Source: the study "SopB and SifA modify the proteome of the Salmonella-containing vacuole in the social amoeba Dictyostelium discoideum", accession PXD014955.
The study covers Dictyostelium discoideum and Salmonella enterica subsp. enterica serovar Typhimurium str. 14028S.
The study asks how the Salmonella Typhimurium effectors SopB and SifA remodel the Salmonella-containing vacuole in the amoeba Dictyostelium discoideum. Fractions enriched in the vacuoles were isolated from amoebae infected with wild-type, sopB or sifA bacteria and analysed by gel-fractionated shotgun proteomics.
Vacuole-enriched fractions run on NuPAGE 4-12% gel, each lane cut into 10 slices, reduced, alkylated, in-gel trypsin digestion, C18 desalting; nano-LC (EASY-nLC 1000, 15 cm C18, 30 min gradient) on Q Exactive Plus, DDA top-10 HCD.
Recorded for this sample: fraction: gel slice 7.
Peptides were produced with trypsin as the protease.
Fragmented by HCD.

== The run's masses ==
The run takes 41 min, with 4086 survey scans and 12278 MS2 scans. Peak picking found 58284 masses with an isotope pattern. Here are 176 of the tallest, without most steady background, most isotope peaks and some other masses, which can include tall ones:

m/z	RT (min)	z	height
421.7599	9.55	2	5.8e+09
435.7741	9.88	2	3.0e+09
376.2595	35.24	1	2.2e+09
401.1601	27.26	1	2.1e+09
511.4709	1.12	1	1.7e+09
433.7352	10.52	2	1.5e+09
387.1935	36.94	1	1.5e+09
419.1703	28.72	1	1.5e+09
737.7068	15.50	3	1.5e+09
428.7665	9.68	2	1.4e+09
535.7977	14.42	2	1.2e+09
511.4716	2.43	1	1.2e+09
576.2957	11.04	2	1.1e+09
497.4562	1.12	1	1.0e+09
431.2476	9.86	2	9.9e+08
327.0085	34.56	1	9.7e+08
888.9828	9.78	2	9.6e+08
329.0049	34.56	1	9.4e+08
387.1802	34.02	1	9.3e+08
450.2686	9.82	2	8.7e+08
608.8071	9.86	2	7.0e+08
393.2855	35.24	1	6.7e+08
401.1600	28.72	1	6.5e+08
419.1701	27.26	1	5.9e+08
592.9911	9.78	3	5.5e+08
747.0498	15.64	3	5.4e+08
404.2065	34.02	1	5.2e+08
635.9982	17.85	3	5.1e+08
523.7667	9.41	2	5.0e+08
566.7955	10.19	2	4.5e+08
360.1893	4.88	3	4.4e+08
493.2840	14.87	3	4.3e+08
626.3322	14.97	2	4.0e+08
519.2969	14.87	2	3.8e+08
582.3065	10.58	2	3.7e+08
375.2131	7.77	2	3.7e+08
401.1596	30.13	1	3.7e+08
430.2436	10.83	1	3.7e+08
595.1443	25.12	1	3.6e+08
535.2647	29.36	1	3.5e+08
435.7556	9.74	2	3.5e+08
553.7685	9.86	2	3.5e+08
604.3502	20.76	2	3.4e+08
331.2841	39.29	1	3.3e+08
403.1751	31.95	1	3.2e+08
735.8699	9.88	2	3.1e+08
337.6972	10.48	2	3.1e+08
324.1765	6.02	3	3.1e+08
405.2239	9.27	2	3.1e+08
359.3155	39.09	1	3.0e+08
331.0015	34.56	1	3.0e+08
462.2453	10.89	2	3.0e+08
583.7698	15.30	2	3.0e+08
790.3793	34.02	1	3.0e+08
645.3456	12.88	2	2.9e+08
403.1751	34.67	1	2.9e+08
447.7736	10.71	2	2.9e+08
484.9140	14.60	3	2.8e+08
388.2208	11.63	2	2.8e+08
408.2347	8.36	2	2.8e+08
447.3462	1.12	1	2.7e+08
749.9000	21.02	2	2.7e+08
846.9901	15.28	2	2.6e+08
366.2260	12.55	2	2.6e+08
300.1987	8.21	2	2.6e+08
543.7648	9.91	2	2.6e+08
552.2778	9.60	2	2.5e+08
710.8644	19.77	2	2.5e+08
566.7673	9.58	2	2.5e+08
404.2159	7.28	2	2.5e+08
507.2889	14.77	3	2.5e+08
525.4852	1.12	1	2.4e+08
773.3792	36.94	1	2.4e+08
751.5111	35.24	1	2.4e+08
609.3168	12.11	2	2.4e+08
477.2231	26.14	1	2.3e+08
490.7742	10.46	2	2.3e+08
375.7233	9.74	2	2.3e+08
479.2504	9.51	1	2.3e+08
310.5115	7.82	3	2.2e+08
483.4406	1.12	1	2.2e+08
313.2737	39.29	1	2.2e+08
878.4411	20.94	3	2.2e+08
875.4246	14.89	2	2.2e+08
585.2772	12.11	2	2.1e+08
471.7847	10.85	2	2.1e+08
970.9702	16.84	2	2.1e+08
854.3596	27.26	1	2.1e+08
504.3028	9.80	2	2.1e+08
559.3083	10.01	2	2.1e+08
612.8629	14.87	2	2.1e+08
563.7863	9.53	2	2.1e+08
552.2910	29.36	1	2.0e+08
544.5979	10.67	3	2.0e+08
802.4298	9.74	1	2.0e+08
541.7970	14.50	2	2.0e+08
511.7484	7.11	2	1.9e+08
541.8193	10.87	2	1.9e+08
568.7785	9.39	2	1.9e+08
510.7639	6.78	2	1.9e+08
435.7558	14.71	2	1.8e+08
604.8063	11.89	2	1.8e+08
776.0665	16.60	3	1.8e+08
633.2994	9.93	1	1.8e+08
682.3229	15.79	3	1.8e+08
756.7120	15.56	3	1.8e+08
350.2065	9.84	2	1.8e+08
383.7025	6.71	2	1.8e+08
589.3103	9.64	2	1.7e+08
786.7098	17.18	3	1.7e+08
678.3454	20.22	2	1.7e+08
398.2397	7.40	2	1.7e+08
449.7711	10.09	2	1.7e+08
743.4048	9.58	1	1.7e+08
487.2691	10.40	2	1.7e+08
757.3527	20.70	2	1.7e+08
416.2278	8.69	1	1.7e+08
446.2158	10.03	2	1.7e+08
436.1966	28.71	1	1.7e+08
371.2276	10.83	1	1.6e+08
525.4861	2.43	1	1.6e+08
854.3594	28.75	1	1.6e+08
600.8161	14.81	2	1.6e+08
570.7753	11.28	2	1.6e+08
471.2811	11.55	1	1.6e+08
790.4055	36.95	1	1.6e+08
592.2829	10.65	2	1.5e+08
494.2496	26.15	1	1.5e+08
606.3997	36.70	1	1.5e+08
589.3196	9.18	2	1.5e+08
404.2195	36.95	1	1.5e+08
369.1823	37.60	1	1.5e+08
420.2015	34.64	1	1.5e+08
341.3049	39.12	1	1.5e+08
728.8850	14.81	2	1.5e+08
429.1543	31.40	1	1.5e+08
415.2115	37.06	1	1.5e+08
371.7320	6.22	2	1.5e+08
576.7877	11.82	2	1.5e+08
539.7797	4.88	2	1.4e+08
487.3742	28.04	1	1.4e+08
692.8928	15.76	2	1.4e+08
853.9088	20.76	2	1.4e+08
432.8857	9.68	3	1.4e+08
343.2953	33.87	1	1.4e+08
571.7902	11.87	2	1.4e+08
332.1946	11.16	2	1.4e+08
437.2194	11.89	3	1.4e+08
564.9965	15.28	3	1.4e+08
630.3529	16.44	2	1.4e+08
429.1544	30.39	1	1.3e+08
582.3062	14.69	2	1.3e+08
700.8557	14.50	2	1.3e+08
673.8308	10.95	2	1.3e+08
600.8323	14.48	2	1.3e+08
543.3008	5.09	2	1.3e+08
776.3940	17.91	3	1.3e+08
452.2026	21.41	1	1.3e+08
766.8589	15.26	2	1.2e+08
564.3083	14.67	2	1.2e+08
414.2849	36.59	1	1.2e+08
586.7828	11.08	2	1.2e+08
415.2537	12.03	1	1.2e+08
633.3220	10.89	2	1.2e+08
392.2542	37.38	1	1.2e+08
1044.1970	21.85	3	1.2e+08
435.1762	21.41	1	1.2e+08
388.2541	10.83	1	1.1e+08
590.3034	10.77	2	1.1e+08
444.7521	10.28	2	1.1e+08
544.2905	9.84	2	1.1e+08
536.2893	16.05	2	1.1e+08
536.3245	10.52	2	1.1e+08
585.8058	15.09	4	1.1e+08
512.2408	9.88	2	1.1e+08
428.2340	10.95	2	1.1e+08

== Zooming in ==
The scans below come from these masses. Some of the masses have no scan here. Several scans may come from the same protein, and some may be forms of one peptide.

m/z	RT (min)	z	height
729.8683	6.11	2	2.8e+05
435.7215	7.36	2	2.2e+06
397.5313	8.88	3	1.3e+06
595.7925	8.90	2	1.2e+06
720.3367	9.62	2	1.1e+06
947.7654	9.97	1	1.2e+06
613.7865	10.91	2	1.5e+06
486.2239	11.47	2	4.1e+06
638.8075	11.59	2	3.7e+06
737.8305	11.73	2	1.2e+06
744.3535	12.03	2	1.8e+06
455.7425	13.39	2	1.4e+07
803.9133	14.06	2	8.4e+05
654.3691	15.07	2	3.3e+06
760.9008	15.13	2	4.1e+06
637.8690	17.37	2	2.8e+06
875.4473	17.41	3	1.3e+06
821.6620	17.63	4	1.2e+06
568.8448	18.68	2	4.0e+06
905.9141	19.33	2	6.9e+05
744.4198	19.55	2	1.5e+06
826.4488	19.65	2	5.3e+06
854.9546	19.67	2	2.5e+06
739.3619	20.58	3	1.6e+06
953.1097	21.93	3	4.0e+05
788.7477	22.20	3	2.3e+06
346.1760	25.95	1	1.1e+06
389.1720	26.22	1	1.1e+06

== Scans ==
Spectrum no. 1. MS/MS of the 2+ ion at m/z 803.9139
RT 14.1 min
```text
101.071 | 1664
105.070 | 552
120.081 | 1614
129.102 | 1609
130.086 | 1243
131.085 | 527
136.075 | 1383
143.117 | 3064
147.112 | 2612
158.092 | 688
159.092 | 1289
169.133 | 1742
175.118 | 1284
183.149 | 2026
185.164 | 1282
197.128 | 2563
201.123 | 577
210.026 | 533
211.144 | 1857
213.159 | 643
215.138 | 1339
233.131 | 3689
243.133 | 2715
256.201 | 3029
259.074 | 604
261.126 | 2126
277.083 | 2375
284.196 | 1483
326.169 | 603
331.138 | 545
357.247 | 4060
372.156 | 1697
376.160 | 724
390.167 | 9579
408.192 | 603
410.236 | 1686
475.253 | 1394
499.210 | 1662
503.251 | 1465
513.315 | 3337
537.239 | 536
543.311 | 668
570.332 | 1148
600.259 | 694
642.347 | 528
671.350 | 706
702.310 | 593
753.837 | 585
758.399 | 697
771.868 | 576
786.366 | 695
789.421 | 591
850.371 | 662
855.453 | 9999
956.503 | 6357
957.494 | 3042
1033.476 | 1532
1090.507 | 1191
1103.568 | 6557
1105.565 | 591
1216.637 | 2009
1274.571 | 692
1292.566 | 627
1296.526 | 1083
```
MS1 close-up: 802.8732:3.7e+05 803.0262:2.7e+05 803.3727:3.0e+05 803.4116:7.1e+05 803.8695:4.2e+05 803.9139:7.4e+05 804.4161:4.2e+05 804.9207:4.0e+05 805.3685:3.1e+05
Putative peptide: LEM[Oxidation]IFTPSQGEPIK isolated at M+1
Certainty: very high, 99%
Alternatives: nothing close
Source protein: Isocitrate dehydrogenase [NADP], mitochondrial (idhM, Q75JR2)
Marked peaks:
- Q immonium, 101.071
- F immonium, 120.081
- y1-H2O, 129.102
- y1-NH3, 130.086
- y1, 147.112
- int PI-CO, 183.149
- int PI, 211.144
- a2, 215.138
- int M[Oxidation]I-CO, 233.131
- b2, 243.133
- int EM[Oxidation]-H2O, 259.074
- int M[Oxidation]I, 261.126
- int EM[Oxidation], 277.083
- b3-CH4SO, 326.169
- y3, 357.247
- b3-H2O, 372.156
- b3, 390.167
- int M[Oxidation]IF, 408.192
- a4, 475.253
- int PSQGE, 499.210
- b4, 503.251
- int EM[Oxidation]IF, 537.239
- y5, 543.311
- y7, 758.399
- y8, 855.453
- y9, 956.503
- y10, 1103.568

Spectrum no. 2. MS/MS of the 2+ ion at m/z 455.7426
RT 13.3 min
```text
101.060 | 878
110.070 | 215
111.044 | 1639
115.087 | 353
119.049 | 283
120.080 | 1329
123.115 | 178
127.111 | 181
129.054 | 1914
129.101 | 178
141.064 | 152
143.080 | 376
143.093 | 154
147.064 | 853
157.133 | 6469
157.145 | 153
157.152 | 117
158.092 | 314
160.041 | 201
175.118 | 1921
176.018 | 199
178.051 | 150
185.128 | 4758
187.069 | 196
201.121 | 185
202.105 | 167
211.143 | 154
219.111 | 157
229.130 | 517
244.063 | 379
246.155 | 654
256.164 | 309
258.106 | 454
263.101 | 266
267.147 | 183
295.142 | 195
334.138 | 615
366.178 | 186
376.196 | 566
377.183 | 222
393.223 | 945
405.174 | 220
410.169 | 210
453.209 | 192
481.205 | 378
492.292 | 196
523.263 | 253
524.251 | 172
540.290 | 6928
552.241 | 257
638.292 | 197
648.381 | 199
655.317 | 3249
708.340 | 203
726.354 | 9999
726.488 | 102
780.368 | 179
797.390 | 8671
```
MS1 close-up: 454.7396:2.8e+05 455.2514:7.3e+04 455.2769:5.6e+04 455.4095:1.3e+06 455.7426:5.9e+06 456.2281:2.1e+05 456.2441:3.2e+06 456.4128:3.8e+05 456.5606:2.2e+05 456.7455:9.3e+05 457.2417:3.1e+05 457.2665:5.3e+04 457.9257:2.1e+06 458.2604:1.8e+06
Putative peptide: IAADFFAR
Certainty: very high, 99%
Alternatives: nothing close
Source protein: Aspartate aminotransferase, mitochondrial (aatA, Q55F21)
Marked peaks:
- int AA-CO, 115.087
- F immonium, 120.080
- int AA, 143.080
- a2, 157.133
- y1-NH3, 158.092
- y1, 175.118
- b2, 185.128
- int AD, 187.069
- int FA, 219.111
- y2-NH3, 229.130
- y2, 246.155
- b3, 256.164
- int AAD, 258.106
- int DF, 263.101
- int FF-CO, 267.147
- int FF, 295.142
- int ADF, 334.138
- int FFA, 366.178
- y3-NH3, 376.196
- y3, 393.223
- int AADF, 405.174
- int DFF, 410.169
- int ADFF, 481.205
- y4-NH3, 523.263
- y4, 540.290
- y5-NH3, 638.292
- y5, 655.317
- y6-H2O, 708.340
- y6, 726.354
- y7-NH3, 780.368
- y7, 797.390

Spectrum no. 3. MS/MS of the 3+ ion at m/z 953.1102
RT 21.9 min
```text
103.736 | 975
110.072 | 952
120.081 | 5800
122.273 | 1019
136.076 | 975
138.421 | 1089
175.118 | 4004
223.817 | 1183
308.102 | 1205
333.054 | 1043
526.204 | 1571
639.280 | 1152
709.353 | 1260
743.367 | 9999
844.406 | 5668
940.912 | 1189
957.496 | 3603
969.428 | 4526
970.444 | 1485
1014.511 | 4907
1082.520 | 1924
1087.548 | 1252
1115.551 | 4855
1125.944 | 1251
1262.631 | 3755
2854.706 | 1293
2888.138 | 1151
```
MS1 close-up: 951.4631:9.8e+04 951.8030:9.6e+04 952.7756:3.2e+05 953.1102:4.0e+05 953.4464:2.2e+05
Putative peptide: DWSHITTQIGM[Oxidation]FC[Carbamidomethyl]FTGLTPEQVDR isolated at M+2
Certainty: high, 90%
Alternatives: nothing close
Source protein: Aspartate aminotransferase, mitochondrial (aatA, Q55F21)
Marked peaks:
- H immonium, 110.072
- F immonium, 120.081
- y1, 175.118
- int FC[Carbamidomethyl], 308.102
- b4, 526.204
- b5, 639.280
- y6, 743.367
- y7, 844.406
- b16-H2O++, 940.912
- y8, 957.496
- b8, 969.428
- y9, 1014.511
- b9, 1082.520
- y10, 1115.551
- y11, 1262.631

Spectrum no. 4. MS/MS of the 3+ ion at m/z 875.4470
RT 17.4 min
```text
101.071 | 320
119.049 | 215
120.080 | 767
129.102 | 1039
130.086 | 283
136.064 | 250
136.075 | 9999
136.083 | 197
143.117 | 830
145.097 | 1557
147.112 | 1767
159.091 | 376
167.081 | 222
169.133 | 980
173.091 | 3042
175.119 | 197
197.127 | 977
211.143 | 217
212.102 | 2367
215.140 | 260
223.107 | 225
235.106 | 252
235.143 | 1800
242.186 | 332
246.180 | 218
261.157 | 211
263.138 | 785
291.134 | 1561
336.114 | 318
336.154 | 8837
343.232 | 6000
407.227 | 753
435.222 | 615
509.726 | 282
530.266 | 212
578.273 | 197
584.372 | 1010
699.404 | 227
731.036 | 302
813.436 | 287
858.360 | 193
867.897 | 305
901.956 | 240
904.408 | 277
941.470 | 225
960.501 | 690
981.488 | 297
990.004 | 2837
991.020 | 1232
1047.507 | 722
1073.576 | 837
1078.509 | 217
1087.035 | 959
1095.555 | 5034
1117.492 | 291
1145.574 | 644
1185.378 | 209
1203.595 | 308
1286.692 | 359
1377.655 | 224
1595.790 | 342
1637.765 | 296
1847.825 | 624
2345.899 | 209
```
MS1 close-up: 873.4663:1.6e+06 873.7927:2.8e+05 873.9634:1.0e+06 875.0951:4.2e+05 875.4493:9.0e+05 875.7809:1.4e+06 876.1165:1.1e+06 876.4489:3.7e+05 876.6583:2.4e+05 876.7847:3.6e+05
Putative peptide: TAYVPNPTWGNHNVIFNDAGIPVK
Certainty: very high, 99%
Alternatives: nothing close
Source protein: Aspartate aminotransferase, mitochondrial (aatA, Q55F21)
Marked peaks:
- F immonium, 120.080
- y1-H2O, 129.102
- y1-NH3, 130.086
- Y immonium, 136.075
- a2, 145.097
- y1, 147.112
- W immonium, 159.091
- int VP-CO, 169.133
- b2, 173.091
- int VP, 197.127
- int IP, 211.143
- int PN, 212.102
- int AY, 235.106
- int YV-CO, 235.143
- y2, 246.180
- int IF, 261.157
- int YV, 263.138
- b3, 336.154
- y3, 343.232
- y8++, 407.227
- b4, 435.222
- y6, 584.372
- y7, 699.404
- y8, 813.436
- y17++, 941.470
- y9, 960.501
- y18-NH3++, 981.488
- y18++, 990.004
- y20-NH3++, 1087.035
- y20++, 1095.555
- y12, 1286.692

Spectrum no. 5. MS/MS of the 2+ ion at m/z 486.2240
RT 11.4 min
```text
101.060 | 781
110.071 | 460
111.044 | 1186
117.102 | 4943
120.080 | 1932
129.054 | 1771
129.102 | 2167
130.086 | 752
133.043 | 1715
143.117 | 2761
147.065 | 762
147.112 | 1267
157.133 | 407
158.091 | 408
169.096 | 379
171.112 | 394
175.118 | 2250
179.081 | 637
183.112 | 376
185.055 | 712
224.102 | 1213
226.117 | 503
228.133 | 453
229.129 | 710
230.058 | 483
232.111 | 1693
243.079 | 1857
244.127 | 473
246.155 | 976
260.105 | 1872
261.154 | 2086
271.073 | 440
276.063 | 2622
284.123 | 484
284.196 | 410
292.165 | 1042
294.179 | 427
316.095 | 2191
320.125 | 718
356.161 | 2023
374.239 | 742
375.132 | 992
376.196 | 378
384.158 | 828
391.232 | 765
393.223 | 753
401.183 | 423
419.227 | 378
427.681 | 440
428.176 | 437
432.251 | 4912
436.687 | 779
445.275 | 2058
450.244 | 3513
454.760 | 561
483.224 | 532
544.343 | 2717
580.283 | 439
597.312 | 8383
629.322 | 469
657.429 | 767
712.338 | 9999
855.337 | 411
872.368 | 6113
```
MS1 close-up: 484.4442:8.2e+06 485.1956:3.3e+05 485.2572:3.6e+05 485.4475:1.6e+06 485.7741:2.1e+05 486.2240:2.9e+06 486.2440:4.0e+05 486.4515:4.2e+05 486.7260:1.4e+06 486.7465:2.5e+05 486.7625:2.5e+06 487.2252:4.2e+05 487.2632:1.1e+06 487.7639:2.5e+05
Putative peptide: VC[Carbamidomethyl]DFGFAR
Certainty: very high, 99%
Alternatives: nothing close
Source protein: Probable serine/threonine-protein kinase kinX (kinX, Q23915) (or a close relative)
Marked peaks:
- F immonium, 120.080
- C(cam) immonium, 133.043
- y1-NH3, 158.091
- y1, 175.118
- y2-NH3, 229.129
- a2, 232.111
- y2, 246.155
- b2, 260.105
- int C[Carbamidomethyl]D, 276.063
- int DFG, 320.125
- b3, 375.132
- y3-NH3, 376.196
- y3, 393.223
- y7-H2O++, 427.681
- y7-NH3++, 428.176
- y7++, 436.687
- y4, 450.244
- y5-NH3, 580.283
- y5, 597.312
- y6, 712.338
- y7-NH3, 855.337
- y7, 872.368

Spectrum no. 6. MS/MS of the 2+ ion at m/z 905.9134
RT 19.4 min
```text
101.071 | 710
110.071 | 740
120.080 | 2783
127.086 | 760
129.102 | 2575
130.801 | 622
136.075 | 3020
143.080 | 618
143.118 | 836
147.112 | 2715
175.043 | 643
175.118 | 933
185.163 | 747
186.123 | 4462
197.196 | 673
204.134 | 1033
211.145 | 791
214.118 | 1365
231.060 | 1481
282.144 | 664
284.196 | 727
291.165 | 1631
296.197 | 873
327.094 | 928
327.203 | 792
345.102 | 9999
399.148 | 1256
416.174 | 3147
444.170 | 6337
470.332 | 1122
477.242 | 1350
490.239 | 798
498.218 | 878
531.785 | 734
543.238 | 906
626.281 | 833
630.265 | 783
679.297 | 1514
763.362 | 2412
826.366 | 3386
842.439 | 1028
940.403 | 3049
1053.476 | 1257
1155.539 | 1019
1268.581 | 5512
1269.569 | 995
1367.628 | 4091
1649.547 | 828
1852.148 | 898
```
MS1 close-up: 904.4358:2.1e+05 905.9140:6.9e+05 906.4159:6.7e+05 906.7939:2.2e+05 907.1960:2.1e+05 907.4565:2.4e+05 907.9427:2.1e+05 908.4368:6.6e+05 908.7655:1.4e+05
Putative peptide: DDNVVNTLNFSDWSGK
Certainty: very high, 99%
Alternatives: nothing close
Source protein: Apoptosis-inducing factor 1, mitochondrial (aif, Q9GRX6)
Marked peaks:
- F immonium, 120.080
- y1-H2O, 129.102
- y1, 147.112
- y2-H2O, 186.123
- y2, 204.134
- int NV, 214.118
- b2, 231.060
- y3, 291.165
- b3-H2O, 327.094
- b3, 345.102
- a4, 416.174
- b4, 444.170
- y4, 477.242
- b5, 543.238
- y11-NH3++, 626.281
- y6, 679.297
- y7, 826.366
- y8, 940.403
- y11, 1268.581

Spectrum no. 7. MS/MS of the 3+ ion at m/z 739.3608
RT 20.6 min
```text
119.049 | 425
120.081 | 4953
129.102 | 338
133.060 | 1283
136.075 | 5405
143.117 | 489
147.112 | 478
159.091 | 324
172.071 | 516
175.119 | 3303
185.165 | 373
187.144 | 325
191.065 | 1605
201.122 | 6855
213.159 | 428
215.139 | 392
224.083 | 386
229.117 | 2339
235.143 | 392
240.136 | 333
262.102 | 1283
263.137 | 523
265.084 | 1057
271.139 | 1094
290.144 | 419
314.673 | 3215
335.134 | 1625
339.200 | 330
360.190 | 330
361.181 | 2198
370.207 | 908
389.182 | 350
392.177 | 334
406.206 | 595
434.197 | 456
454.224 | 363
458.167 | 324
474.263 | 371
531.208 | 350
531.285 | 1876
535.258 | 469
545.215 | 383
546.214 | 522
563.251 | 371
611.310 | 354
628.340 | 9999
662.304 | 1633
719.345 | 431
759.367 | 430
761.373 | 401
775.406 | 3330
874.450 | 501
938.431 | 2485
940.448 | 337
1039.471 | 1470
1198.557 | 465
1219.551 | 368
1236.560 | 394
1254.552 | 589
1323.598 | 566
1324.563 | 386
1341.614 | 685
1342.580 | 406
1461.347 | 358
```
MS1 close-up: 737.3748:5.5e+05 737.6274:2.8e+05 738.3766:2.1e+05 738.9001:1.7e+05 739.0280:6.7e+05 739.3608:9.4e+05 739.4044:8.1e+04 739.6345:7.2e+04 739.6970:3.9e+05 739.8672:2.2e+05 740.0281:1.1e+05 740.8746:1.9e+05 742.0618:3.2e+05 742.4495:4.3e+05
Putative peptide: DLYSNVVLSGGSTM[Oxidation]FPGIADR isolated at M+1
Certainty: high, 90%
Alternatives: nothing close
Source protein: Actin-3 (act3, P07829)
Marked peaks:
- F immonium, 120.081
- Y immonium, 136.075
- y1, 175.119
- int VL-CO, 185.165
- a2, 201.122
- int VL, 213.159
- b2, 229.117
- y2, 290.144
- y6++, 314.673
- int PGIA, 339.200
- y3, 361.181
- b3, 392.177
- int PGIAD, 454.224
- y4, 474.263
- y5, 531.285
- y6-NH3, 611.310
- y6, 628.340
- y7, 775.406

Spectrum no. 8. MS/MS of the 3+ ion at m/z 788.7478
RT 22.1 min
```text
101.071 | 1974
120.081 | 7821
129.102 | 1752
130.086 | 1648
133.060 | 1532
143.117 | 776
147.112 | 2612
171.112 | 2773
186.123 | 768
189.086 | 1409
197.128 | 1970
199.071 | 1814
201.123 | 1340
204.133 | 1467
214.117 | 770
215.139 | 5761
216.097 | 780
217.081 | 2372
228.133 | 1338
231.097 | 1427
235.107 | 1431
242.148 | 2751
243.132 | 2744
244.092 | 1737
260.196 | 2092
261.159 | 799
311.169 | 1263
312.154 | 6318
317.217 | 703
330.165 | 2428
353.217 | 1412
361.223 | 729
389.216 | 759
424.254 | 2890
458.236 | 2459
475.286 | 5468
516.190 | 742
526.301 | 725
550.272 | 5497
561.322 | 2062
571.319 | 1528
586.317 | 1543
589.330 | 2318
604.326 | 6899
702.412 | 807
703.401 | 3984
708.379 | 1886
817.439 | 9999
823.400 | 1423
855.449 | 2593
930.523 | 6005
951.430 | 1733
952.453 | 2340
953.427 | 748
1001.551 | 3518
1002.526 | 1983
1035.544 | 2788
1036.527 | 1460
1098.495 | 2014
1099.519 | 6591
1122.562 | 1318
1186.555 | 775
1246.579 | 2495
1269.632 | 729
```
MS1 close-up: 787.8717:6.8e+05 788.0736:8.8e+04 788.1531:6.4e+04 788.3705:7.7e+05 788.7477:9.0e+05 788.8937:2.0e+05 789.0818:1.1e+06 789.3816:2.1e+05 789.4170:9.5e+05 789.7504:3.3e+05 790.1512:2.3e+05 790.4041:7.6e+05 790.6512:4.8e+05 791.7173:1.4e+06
Putative peptide: IGAFSILTETSDQALNVESQLK
Certainty: very high, 99%
Alternatives: nothing close
Source protein: Aspartate aminotransferase, mitochondrial (aatA, Q55F21)
Marked peaks:
- Q immonium, 101.071
- F immonium, 120.081
- y1-H2O, 129.102
- y1-NH3, 130.086
- a2, 143.117
- y1, 147.112
- b2, 171.112
- int NV-CO, 186.123
- int TS, 189.086
- int LT-H2O, 197.128
- int ES-H2O, 199.071
- int SI, 201.123
- int NV, 214.117
- int LT, 215.139
- int SQ, 216.097
- int ES, 217.081
- int LN, 228.133
- int TE, 231.097
- int FS, 235.107
- b3, 242.148
- int DQ, 244.092
- y2, 260.196
- a4, 361.223
- b4, 389.216
- b5-H2O, 458.236
- y4, 475.286
- b6-H2O, 571.319
- y5-H2O, 586.317
- b6, 589.330
- y5, 604.326
- b7, 702.412
- y6, 703.401
- y7, 817.439
- y15-NH3++, 823.400
- y8, 930.523
- y9, 1001.551

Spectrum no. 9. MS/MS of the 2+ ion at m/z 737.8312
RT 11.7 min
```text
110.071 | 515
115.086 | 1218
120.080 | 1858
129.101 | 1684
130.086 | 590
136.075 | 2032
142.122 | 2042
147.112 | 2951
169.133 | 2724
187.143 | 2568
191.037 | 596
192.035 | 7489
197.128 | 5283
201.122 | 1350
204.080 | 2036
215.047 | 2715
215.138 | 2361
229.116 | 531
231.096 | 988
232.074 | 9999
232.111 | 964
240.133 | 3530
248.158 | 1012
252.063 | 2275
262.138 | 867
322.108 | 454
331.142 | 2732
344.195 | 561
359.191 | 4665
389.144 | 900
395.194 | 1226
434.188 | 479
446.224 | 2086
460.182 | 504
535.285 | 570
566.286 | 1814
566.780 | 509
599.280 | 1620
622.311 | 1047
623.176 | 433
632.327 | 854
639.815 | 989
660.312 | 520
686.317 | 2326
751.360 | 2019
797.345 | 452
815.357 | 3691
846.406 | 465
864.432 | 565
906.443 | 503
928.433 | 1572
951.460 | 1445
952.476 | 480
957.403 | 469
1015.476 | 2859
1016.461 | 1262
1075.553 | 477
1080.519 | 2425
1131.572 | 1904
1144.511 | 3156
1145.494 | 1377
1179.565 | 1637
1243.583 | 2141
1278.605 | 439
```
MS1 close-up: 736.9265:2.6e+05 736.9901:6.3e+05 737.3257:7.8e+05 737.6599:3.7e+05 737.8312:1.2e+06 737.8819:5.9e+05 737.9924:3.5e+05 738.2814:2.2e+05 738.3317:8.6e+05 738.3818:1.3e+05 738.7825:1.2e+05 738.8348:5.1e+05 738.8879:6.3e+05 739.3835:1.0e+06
Putative peptide: AC[Carbamidomethyl]VESIESGFM[Oxidation]TK
Certainty: very high, 99%
Alternatives: nothing close
Source protein: Isocitrate dehydrogenase [NADP], mitochondrial (idhM, Q75JR2)
Marked peaks:
- F immonium, 120.080
- y1-H2O, 129.101
- y1-NH3, 130.086
- y1, 147.112
- a2, 204.080
- b2, 232.074
- y2, 248.158
- b3, 331.142
- int C[Carbamidomethyl]VE, 389.144
- y3, 395.194
- b4, 460.182
- y5-CH4SO, 535.285
- y5, 599.280
- y6, 686.317
- y7-CH4SO, 751.360
- y7-H2O, 797.345
- y7, 815.357
- y8, 928.433
- y9, 1015.476
- y10-CH4SO, 1080.519
- y10, 1144.511
- y11, 1243.583

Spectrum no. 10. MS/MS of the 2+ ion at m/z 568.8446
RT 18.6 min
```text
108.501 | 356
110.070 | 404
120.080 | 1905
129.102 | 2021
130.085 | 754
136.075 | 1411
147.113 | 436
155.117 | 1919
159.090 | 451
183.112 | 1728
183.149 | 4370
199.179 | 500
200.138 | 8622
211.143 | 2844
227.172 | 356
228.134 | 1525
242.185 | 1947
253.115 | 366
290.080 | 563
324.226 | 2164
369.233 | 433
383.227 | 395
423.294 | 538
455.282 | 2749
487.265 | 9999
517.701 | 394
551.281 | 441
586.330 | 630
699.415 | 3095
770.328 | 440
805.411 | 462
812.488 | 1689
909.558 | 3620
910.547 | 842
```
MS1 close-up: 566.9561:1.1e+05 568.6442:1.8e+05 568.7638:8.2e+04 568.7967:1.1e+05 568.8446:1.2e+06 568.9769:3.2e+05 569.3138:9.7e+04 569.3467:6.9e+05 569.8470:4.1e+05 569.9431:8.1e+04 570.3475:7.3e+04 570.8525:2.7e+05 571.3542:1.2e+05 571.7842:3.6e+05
Putative peptide: NLPLLVPGWK
Certainty: high, 95%
Alternatives: nothing close
Source protein: Isocitrate dehydrogenase [NADP], mitochondrial (idhM, Q75JR2)
Marked peaks:
- y1-H2O, 129.102
- y1-NH3, 130.085
- y1, 147.113
- W immonium, 159.090
- int LP-CO, 183.149
- a2, 200.138
- int LP, 211.143
- b2, 228.134
- int LPL, 324.226
- int PLLV, 423.294
- y8++, 455.282
- y4, 487.265
- y5, 586.330
- y6, 699.415
- y7, 812.488
- y8, 909.558

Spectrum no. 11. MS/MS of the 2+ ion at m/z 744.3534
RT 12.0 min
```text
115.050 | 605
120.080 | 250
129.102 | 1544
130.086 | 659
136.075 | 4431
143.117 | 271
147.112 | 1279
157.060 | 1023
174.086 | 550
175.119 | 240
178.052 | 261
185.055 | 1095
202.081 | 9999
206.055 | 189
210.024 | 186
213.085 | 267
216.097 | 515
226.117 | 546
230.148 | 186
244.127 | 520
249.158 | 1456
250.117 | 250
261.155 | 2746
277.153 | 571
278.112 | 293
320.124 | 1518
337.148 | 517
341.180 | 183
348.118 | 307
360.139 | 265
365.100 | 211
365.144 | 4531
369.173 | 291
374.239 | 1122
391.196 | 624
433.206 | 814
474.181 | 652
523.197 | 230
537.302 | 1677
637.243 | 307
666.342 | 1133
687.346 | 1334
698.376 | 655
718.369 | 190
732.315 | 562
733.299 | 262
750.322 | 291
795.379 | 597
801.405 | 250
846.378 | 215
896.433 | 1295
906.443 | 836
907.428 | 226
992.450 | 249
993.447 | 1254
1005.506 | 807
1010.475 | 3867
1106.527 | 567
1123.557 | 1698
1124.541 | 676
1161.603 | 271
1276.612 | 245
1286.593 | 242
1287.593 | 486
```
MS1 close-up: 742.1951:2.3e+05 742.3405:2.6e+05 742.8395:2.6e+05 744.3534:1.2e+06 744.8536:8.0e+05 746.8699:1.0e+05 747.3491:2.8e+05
Putative peptide: SNYLNTEEYINK
Certainty: very high, 99%
Alternatives: nothing close
Source protein: Isocitrate dehydrogenase [NADP], mitochondrial (idhM, Q75JR2)
Marked peaks:
- y1-H2O, 129.102
- y1-NH3, 130.086
- Y immonium, 136.075
- y1, 147.112
- a2, 174.086
- b2-NH3, 185.055
- b2, 202.081
- int NT, 216.097
- y2-NH3, 244.127
- int YL-CO, 249.158
- int NY-CO, 250.117
- y2, 261.155
- int YL, 277.153
- int NY, 278.112
- a3, 337.148
- b3-NH3, 348.118
- int TEE, 360.139
- b3, 365.144
- y3, 374.239
- int NYL, 391.196
- int NTEE, 474.181
- y4, 537.302
- y5, 666.342
- y6, 795.379
- y7, 896.433
- y8-NH3, 993.447
- y8, 1010.475
- y9-NH3, 1106.527
- y9, 1123.557

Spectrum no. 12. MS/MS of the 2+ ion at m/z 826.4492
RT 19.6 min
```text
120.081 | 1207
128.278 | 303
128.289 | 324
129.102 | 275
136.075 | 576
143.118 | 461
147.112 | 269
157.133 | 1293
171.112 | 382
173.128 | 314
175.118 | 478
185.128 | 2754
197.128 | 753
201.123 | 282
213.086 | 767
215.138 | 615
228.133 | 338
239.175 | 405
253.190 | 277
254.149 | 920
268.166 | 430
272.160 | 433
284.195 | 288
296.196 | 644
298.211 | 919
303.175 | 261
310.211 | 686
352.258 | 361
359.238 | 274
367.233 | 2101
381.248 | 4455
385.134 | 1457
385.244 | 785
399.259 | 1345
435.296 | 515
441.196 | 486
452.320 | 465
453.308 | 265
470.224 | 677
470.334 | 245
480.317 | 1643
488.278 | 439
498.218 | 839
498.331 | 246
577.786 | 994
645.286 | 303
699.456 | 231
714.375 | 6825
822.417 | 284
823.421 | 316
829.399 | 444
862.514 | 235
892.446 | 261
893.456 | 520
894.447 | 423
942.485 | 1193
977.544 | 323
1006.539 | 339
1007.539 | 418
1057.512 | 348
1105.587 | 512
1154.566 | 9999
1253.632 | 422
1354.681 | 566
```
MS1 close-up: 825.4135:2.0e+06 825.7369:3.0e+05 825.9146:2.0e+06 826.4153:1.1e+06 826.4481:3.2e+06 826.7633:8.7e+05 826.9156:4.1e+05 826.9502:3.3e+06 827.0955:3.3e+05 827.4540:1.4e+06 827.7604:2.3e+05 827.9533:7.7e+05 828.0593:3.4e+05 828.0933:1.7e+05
Putative peptide: ALLTVPDLDPEEIAR
Certainty: very high, 99%
Alternatives: nothing close
Source protein: ATP-dependent protease subunit HslV (DDB_G0269282, Q55ED6)
Marked peaks:
- a2, 157.133
- int TV-CO, 173.128
- y1, 175.118
- b2, 185.128
- int VP, 197.128
- int TV, 201.123
- int PD, 213.086
- int LT, 215.138
- b3, 298.211
- y3, 359.238
- b4-H2O, 381.248
- b4, 399.259
- int PDLD, 441.196
- a5, 470.334
- b5-H2O, 480.317
- y4, 488.278
- b5, 498.331
- y10++, 577.786
- y6, 714.375
- y7, 829.399
- y8, 942.485
- y9, 1057.512
- y10, 1154.566
- y11, 1253.632
- y12, 1354.681

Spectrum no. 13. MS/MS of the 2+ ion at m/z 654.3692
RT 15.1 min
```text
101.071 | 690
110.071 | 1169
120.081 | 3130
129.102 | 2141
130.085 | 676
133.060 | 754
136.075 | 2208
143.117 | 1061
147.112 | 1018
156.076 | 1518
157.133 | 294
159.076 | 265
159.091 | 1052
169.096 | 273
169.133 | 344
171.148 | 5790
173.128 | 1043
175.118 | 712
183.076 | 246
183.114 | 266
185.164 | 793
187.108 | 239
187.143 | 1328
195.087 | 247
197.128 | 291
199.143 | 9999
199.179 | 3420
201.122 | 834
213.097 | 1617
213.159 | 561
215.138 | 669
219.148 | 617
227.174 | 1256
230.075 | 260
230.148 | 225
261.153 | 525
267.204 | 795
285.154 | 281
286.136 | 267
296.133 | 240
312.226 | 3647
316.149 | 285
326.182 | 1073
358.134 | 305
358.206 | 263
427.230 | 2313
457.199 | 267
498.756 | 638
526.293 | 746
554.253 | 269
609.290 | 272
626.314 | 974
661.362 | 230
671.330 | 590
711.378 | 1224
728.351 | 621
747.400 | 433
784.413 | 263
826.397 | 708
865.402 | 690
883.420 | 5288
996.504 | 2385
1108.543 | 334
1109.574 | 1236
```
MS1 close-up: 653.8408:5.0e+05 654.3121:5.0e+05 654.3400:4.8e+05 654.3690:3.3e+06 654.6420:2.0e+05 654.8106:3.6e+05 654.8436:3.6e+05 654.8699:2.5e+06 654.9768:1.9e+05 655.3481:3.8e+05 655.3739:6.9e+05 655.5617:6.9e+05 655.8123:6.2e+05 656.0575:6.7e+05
Putative peptide: VVIIGDGQVTLGH
Certainty: very high, 99%
Alternatives: nothing close
Source protein: ATP-dependent protease subunit HslV (DDB_G0269282, Q55ED6)
Marked peaks:
- Q immonium, 101.071
- H immonium, 110.071
- y1, 156.076
- a2, 171.148
- int VT-CO, 173.128
- int VT-H2O, 183.114
- int VI-CO, 185.164
- int TL-CO, 187.143
- y2-H2O, 195.087
- int TL-H2O, 197.128
- b2, 199.143
- int II-CO, 199.179
- int VT, 201.122
- y2, 213.097
- int VI, 213.159
- int TL, 215.138
- int II, 227.174
- int GDG, 230.075
- int GQV, 285.154
- int IGD, 286.136
- b3, 312.226
- y3, 326.182
- int GDGQ, 358.134
- y4, 427.230
- y10++, 498.756
- y5, 526.293
- y7, 711.378
- y8, 826.397
- y9-H2O, 865.402
- y9, 883.420
- y10, 996.504

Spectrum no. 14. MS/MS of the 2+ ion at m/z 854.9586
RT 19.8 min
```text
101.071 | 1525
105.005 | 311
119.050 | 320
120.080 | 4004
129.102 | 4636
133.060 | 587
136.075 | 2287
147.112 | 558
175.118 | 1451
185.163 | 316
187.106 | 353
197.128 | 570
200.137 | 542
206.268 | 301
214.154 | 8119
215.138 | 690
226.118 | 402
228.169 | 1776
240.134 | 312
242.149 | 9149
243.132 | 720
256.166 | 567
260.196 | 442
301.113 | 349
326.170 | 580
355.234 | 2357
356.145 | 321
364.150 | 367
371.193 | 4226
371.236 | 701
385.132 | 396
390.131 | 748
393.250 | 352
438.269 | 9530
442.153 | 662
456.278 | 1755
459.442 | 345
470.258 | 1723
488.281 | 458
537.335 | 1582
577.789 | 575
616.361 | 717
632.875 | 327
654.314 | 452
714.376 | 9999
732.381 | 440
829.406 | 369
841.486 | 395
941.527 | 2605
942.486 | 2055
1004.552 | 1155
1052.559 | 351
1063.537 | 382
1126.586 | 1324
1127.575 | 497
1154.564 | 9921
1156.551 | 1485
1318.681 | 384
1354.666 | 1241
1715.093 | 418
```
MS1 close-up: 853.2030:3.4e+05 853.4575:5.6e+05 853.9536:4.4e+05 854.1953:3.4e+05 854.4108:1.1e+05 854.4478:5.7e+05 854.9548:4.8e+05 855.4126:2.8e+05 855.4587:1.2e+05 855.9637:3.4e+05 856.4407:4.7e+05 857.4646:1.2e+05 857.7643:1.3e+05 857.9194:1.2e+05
Against scan 12, the neutral mass is about 57.02 Da heavier. Shared peaks include that scan's y1, y4, y6, y7, y8, y10 and y10++. Moved by the same mass: scan 12's b2 to 242.149, b3 to 355.234, b4 to 456.278.
Putative peptide: [Carbamidomethyl]-ALLTVPDLDPEEIAR
Certainty: moderate, 70%
Alternatives: another sequence or form (very low, 30%)
Source protein: ATP-dependent protease subunit HslV (DDB_G0269282, Q55ED6), if the peptide is right
Marked peaks:
- a1, 101.071
- y1, 175.118
- int VP, 197.128
- a2, 214.154
- int LT, 215.138
- b2, 242.149
- int EI, 243.132
- int PDL, 326.170
- b3, 355.234
- int PEE, 356.145
- b4-H2O, 438.269
- b4, 456.278
- y4, 488.281
- b5-H2O, 537.335
- y10++, 577.789
- y6, 714.376
- y7, 829.406
- y8, 942.486
- y10, 1154.564

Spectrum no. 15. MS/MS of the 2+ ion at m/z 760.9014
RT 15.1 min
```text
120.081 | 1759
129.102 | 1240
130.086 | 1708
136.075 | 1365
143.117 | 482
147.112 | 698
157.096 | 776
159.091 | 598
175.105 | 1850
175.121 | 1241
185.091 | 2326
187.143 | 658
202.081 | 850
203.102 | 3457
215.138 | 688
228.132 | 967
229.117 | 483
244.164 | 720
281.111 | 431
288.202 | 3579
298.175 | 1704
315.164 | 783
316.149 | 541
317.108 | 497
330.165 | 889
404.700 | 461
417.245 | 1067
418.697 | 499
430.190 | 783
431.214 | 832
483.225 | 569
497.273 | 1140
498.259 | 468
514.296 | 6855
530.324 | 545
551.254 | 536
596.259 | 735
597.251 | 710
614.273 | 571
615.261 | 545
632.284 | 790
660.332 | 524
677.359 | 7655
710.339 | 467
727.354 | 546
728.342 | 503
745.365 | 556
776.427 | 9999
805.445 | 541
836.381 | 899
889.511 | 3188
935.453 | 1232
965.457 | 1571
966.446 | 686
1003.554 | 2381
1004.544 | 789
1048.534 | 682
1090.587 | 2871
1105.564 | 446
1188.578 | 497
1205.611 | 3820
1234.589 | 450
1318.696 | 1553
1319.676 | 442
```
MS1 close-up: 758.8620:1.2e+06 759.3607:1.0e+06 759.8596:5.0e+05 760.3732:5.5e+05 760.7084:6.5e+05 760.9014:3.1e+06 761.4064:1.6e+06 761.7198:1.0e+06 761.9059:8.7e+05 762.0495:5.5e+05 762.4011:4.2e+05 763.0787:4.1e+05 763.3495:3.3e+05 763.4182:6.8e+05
Putative peptide: TTLDSNIVYPEIR
Certainty: very high, 99%
Alternatives: nothing close
Source protein: Probable serine/threonine-protein kinase kinX (kinX, Q23915)
Marked peaks:
- Y immonium, 136.075
- a2, 175.105
- y1, 175.121
- b2-H2O, 185.091
- int TL-CO, 187.143
- int SN, 202.081
- b2, 203.102
- int TL, 215.138
- int NI, 228.132
- int LD, 229.117
- y2, 288.202
- b3-H2O, 298.175
- int SNI, 315.164
- int LDS, 316.149
- int DSN, 317.108
- int TLD, 330.165
- y3, 417.245
- int LDSN, 430.190
- b4, 431.214
- y4-NH3, 497.273
- y4, 514.296
- b6-H2O, 614.273
- b6-NH3, 615.261
- b6, 632.284
- y5-NH3, 660.332
- y5, 677.359
- b7-H2O, 727.354
- b7-NH3, 728.342
- b7, 745.365
- y6, 776.427
- y7, 889.511
- y8, 1003.554
- y9, 1090.587
- y10-NH3, 1188.578
- y10, 1205.611
- y11, 1318.696

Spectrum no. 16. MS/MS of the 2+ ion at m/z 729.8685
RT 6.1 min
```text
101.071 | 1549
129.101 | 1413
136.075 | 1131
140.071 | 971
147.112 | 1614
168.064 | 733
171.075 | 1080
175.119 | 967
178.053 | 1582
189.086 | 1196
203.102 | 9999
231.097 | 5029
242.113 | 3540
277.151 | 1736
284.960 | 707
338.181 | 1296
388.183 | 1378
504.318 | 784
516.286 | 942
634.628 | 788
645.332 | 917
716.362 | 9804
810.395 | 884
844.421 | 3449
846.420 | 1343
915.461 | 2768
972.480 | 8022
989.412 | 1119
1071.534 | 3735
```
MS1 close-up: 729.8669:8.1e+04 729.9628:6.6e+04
Putative peptide: STAQVQQAQENVR
Certainty: very high, 99%
Alternatives: nothing close
Source protein: NADH dehydrogenase [ubiquinone] flavoprotein 1, mitochondrial (ndufv1, Q54I90)
Marked peaks:
- Q immonium, 101.071
- b2-H2O, 171.075
- y1, 175.119
- b2, 189.086
- b3-H2O, 242.113
- b4, 388.183
- y5, 645.332
- y6, 716.362
- y7, 844.421
- y8, 972.480
- y9, 1071.534

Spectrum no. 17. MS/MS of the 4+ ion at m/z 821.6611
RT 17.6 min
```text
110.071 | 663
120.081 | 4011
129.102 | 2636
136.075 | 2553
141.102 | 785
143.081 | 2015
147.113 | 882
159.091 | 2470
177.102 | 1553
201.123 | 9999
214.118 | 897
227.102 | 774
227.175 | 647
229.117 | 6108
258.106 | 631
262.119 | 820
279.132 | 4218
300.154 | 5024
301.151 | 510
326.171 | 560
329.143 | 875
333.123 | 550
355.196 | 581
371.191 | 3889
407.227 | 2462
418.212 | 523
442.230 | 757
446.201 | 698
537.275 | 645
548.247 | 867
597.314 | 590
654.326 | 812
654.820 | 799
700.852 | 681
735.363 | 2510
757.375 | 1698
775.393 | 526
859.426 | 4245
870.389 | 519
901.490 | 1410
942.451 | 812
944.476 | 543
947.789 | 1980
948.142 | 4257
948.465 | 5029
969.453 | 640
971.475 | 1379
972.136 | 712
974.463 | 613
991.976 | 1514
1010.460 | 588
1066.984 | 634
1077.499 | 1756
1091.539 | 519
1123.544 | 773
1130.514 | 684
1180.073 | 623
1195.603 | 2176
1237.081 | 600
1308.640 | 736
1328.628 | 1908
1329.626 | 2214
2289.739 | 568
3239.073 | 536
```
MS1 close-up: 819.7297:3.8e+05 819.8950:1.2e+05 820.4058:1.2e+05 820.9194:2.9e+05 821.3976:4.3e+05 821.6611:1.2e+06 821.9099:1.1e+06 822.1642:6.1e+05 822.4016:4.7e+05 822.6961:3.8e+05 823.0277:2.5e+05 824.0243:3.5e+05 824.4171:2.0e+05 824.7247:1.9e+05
Putative peptide: DIAAAPEGSIILLHAC[Carbamidomethyl]AHN[Deamidated]PTGVDPTAEQWK
Certainty: moderate, 75%
Alternatives: DIAAAPEGSIILLHAC[Carbamidomethyl]AHNPTGVDPTAEQWK isolated at M+1 (very low, 10%)
A deamidated peptide is hard to tell from a heavier isotope of the unmodified one.
Source protein: Aspartate aminotransferase, mitochondrial (aatA, Q55F21)
Marked peaks, taking the likeliest candidate:
- H immonium, 110.071
- y1-H2O, 129.102
- int AA, 143.081
- y1, 147.113
- W immonium, 159.091
- a2, 201.123
- int AAA, 214.118
- int PE, 227.102
- int II, 227.175
- b2, 229.117
- int EQ, 258.106
- b3, 300.154
- int AEQ, 329.143
- int PTGV, 355.196
- b4, 371.191
- b5, 442.230
- y9++, 537.275
- y7, 859.426
- y26+++, 948.142
- y8, 974.463
- y18++, 1010.460
- y19++, 1066.984
- y20++, 1123.544
- y21++, 1180.073
- y24++, 1308.640
- y12, 1328.628
- y12 iso1, 1329.626

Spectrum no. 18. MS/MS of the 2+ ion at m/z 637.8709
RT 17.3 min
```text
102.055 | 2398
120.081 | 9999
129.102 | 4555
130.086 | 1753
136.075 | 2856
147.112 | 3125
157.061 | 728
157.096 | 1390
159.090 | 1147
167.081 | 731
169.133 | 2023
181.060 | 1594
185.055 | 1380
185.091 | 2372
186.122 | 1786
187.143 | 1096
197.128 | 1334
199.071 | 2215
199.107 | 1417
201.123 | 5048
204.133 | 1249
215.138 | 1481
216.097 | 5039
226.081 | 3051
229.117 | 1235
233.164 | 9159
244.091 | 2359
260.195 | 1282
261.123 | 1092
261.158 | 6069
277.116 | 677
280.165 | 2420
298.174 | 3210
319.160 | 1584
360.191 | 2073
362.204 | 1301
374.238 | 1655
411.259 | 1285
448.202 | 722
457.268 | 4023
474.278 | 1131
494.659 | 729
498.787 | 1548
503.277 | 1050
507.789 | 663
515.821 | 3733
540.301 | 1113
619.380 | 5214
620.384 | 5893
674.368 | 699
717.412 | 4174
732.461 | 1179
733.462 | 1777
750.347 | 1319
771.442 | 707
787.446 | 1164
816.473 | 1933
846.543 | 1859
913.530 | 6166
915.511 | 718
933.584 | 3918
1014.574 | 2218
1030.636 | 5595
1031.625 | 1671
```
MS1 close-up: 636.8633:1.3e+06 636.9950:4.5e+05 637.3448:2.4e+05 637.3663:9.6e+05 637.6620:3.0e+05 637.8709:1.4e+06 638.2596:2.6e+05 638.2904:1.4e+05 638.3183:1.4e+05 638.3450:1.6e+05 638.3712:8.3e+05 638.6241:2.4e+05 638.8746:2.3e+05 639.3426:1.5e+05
Putative peptide: FLTPVTLELGGK
Certainty: very high, 99%
Alternatives: nothing close
Source protein: Aldehyde dehydrogenase family 3 comG (comG, Q54DG1)
Marked peaks:
- E immonium, 102.055
- F immonium, 120.081
- y1-H2O, 129.102
- y1-NH3, 130.086
- y1, 147.112
- y2-H2O, 186.122
- y2, 204.133
- a2, 233.164
- b2, 261.158
- int TPV-H2O, 280.165
- int TPV, 298.174
- b3, 362.204
- y4, 374.238
- int LTPV, 411.259
- y9++, 457.268
- y10-H2O++, 498.787
- y5, 503.277
- y10++, 507.789
- int PVTLE, 540.301
- y7, 717.412
- y8, 816.473
- y9, 913.530
- b9, 1014.574

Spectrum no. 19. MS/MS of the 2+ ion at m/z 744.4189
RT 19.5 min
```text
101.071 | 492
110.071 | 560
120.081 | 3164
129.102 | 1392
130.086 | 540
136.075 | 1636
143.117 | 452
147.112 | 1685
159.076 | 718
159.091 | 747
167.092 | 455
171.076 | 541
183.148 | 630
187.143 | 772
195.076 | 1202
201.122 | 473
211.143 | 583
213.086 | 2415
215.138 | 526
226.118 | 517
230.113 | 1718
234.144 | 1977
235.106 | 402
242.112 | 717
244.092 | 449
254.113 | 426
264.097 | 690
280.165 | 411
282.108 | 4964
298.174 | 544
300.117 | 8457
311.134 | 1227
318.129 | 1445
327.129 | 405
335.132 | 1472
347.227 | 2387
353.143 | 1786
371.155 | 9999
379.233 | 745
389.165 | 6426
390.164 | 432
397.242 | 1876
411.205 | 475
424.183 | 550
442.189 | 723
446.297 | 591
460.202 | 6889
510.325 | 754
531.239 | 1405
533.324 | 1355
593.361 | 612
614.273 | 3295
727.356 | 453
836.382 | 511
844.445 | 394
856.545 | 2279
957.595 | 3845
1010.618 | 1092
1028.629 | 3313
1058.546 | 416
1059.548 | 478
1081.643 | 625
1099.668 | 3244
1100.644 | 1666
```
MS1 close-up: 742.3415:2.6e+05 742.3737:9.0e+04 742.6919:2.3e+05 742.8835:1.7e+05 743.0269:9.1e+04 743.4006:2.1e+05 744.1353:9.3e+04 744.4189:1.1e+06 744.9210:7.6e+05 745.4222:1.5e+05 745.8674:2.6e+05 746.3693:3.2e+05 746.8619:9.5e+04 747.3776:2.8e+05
Putative peptide: [Acetyl]-STSAAATLPLSVISK
Certainty: very high, 99%
Alternatives: nothing close
Source protein: Aldehyde dehydrogenase family 3 comG (comG, Q54DG1)
Marked peaks:
- y1-H2O, 129.102
- y1-NH3, 130.086
- y1, 147.112
- int SA, 159.076
- int LP-CO, 183.148
- int TL-CO, 187.143
- int LS, 201.122
- int LP, 211.143
- b2-H2O, 213.086
- int TL, 215.138
- int SAA, 230.113
- y2, 234.144
- int PLS-H2O, 280.165
- int PLS, 298.174
- b3-H2O, 300.117
- b3, 318.129
- y3, 347.227
- b4-H2O, 371.155
- b4, 389.165
- int PLSV, 397.242
- b5-H2O, 442.189
- y4, 446.297
- b5, 460.202
- int PLSVI, 510.325
- b6, 531.239
- y5, 533.324
- b7-H2O, 614.273
- b8-H2O, 727.356
- y8, 856.545
- y9, 957.595
- y10-H2O, 1010.618
- y10, 1028.629
- y11, 1099.668

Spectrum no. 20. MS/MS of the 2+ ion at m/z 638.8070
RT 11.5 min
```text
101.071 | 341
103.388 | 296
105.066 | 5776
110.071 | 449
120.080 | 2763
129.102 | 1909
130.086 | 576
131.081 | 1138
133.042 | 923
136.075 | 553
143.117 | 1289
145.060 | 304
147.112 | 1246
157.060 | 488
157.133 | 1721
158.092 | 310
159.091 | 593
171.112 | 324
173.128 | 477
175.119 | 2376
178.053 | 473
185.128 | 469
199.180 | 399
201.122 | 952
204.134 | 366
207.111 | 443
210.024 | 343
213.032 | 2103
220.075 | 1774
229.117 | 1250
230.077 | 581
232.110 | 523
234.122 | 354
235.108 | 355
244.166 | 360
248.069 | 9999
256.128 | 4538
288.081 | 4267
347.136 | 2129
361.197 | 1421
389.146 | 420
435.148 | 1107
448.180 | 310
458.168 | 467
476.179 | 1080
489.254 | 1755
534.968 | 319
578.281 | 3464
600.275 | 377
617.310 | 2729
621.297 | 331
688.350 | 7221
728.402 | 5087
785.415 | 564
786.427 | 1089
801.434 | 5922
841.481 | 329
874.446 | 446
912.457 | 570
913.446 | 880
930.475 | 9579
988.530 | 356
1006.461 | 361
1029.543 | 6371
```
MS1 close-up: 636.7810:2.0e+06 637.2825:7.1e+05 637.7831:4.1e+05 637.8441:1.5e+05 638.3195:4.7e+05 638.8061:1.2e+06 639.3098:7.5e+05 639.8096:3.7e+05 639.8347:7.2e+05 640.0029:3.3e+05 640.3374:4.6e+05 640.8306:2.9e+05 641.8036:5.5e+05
Putative peptide: SC[Carbamidomethyl]VELAQQWR
Certainty: very high, 99%
Alternatives: nothing close
Source protein: ATP-dependent protease subunit HslV (DDB_G0269282, Q55ED6)
Marked peaks:
- Q immonium, 101.071
- C(cam) immonium, 133.042
- int LA-CO, 157.133
- y1-NH3, 158.092
- W immonium, 159.091
- y1, 175.119
- int LA, 185.128
- int VE-CO, 201.122
- a2, 220.075
- int VE, 229.117
- b2, 248.069
- b3, 347.136
- y2, 361.197
- int C[Carbamidomethyl]VE, 389.146
- b4-H2O, 458.168
- b4, 476.179
- y3, 489.254
- y4, 617.310
- y5, 688.350
- y6, 801.434
- y7-H2O, 912.457
- y7-NH3, 913.446
- y7, 930.475
- y8, 1029.543

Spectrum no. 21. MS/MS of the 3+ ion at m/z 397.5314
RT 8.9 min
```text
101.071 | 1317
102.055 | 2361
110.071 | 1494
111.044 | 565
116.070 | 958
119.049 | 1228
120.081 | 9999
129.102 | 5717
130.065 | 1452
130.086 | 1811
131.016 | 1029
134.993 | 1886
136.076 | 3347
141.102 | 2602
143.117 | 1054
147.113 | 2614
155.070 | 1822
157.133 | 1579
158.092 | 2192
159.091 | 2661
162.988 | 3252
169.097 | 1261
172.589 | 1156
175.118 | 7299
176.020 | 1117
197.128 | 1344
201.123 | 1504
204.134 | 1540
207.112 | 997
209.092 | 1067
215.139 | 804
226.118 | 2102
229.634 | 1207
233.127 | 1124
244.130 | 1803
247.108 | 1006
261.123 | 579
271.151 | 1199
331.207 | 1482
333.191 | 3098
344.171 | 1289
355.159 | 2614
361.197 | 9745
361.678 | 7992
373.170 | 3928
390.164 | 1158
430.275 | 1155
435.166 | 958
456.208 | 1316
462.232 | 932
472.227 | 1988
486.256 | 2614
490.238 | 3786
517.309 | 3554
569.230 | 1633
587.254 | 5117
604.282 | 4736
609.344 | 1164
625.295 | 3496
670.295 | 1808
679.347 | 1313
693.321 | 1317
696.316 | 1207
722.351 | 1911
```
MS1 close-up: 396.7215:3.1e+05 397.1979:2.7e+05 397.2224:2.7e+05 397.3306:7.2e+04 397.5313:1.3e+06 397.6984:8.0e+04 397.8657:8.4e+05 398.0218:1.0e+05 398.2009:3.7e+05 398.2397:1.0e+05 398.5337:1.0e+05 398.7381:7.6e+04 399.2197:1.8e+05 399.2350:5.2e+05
Putative peptide: DKELTNEWR
Certainty: very high, 99%
Alternatives: nothing close
Source protein: Aspartate aminotransferase, mitochondrial (aatA, Q55F21)
Marked peaks:
- E immonium, 102.055
- y1-NH3, 158.092
- W immonium, 159.091
- y2-NH3++, 172.589
- y1, 175.118
- b2-H2O, 226.118
- b2, 244.130
- y2-NH3, 344.171
- b3-H2O, 355.159
- y2, 361.197
- b3, 373.170
- y3-H2O, 472.227
- b4, 486.256
- y3, 490.238
- y4-NH3, 587.254
- y4, 604.282

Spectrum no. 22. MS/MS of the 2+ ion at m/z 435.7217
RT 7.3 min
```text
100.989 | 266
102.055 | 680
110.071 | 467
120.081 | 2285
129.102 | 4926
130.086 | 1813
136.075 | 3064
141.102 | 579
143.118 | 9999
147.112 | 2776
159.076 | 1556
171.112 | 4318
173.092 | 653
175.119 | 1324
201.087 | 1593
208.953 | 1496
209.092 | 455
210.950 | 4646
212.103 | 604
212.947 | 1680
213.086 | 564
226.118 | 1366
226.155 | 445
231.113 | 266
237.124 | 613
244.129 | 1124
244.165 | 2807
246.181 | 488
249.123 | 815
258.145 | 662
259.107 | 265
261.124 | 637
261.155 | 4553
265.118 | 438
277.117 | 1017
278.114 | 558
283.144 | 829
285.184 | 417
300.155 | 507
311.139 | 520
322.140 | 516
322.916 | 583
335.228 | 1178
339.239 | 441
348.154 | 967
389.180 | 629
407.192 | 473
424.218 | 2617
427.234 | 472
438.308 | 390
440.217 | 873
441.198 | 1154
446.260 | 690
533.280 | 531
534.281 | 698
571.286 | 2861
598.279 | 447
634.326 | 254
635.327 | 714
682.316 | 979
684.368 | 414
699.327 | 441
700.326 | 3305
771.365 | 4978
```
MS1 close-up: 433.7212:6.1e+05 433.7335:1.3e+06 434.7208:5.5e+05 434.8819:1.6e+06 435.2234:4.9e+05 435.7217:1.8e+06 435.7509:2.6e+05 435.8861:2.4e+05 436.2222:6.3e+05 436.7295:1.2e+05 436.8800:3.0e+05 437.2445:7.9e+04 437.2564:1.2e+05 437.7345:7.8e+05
Putative peptide: VAEFYNK
Certainty: very high, 99%
Alternatives: nothing close
Source protein: Isocitrate dehydrogenase [NADP], mitochondrial (idhM, Q75JR2)
Marked peaks:
- E immonium, 102.055
- F immonium, 120.081
- y1-H2O, 129.102
- y1-NH3, 130.086
- Y immonium, 136.075
- a2, 143.118
- y1, 147.112
- b2, 171.112
- int AE-CO, 173.092
- int AE, 201.087
- y2-NH3, 244.129
- int EF-CO, 249.123
- int EF-H2O, 259.107
- y2, 261.155
- int EF, 277.117
- int YN, 278.114
- int FY-CO, 283.144
- b3, 300.155
- int FY, 311.139
- int AEF, 348.154
- y3-NH3, 407.192
- y3, 424.218
- y4, 571.286
- y5-H2O, 682.316
- y5, 700.326
- y6, 771.365

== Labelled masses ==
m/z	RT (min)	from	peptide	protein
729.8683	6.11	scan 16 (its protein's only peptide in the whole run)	STAQVQQAQENVR	ndufv1 (rests on one peptide)
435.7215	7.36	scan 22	VAEFYNK	idhM
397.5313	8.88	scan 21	DKELTNEWR	aatA
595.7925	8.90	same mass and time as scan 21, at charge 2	DKELTNEWR	aatA
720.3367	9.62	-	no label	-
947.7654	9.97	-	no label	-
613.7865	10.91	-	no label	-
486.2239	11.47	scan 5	VC[Carbamidomethyl]DFGFAR	kinX (or a close relative)
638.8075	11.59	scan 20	SC[Carbamidomethyl]VELAQQWR	ATP-dependent protease subunit HslV (Q55ED6)
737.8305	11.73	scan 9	AC[Carbamidomethyl]VESIESGFM[Oxidation]TK	idhM
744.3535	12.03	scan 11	SNYLNTEEYINK	idhM
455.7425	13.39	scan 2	IAADFFAR	aatA
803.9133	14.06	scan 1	LEM[Oxidation]IFTPSQGEPIK isolated at M+1	idhM
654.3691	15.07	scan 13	VVIIGDGQVTLGH	ATP-dependent protease subunit HslV (Q55ED6)
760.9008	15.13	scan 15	TTLDSNIVYPEIR	kinX
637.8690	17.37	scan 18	FLTPVTLELGGK	comG
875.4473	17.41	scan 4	TAYVPNPTWGNHNVIFNDAGIPVK	aatA
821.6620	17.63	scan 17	DIAAAPEGSIILLHAC[Carbamidomethyl]AHN[Deamidated]PTGVDPTAEQWK (uncertain)	aatA
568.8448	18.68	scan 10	NLPLLVPGWK	idhM
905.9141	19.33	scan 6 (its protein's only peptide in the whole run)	DDNVVNTLNFSDWSGK	aif (rests on one peptide)
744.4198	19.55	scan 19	[Acetyl]-STSAAATLPLSVISK	comG
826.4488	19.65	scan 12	ALLTVPDLDPEEIAR	ATP-dependent protease subunit HslV (Q55ED6)
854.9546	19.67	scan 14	[Carbamidomethyl]-ALLTVPDLDPEEIAR (uncertain)	ATP-dependent protease subunit HslV (Q55ED6), if the peptide is right
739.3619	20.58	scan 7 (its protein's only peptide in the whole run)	DLYSNVVLSGGSTM[Oxidation]FPGIADR isolated at M+1	act3 (rests on one peptide)
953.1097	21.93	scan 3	DWSHITTQIGM[Oxidation]FC[Carbamidomethyl]FTGLTPEQVDR isolated at M+2	aatA
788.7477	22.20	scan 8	IGAFSILTETSDQALNVESQLK	aatA
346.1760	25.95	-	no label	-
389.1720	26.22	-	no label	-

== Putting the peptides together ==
- Scans 1, 9, 10, 11 and 22: 5 peptides of Isocitrate dehydrogenase [NADP], mitochondrial (idhM, Q75JR2). These scans cover residues 139-148, 175-188, 382-394 and 408-426 of its 428 residues.
- Scans 2, 3, 4, 8, 17 and 21: 6 peptides of Aspartate aminotransferase, mitochondrial (aatA, Q55F21). These scans cover residues 135-142, 148-171, 191-221, 282-303, 327-335 and 364-387 of its 426 residues.
- Scans 5 and 15: 2 peptides of Probable serine/threonine-protein kinase kinX (kinX, Q23915). These scans cover residues 162-169 and 279-291 of its 1094 residues. 1 of the peptides could also come from a close relative.
- Scans 12, 13 and 20: 3 peptides of ATP-dependent protease subunit HslV (DDB_G0269282, Q55ED6). These scans cover residues 90-102, 152-161 and 213-227 of its 324 residues. Scan 14 may belong here too.
- Scans 18 and 19: 2 peptides of Aldehyde dehydrogenase family 3 comG (comG, Q54DG1). These scans cover residues 2-16 and 211-222 of its 470 residues.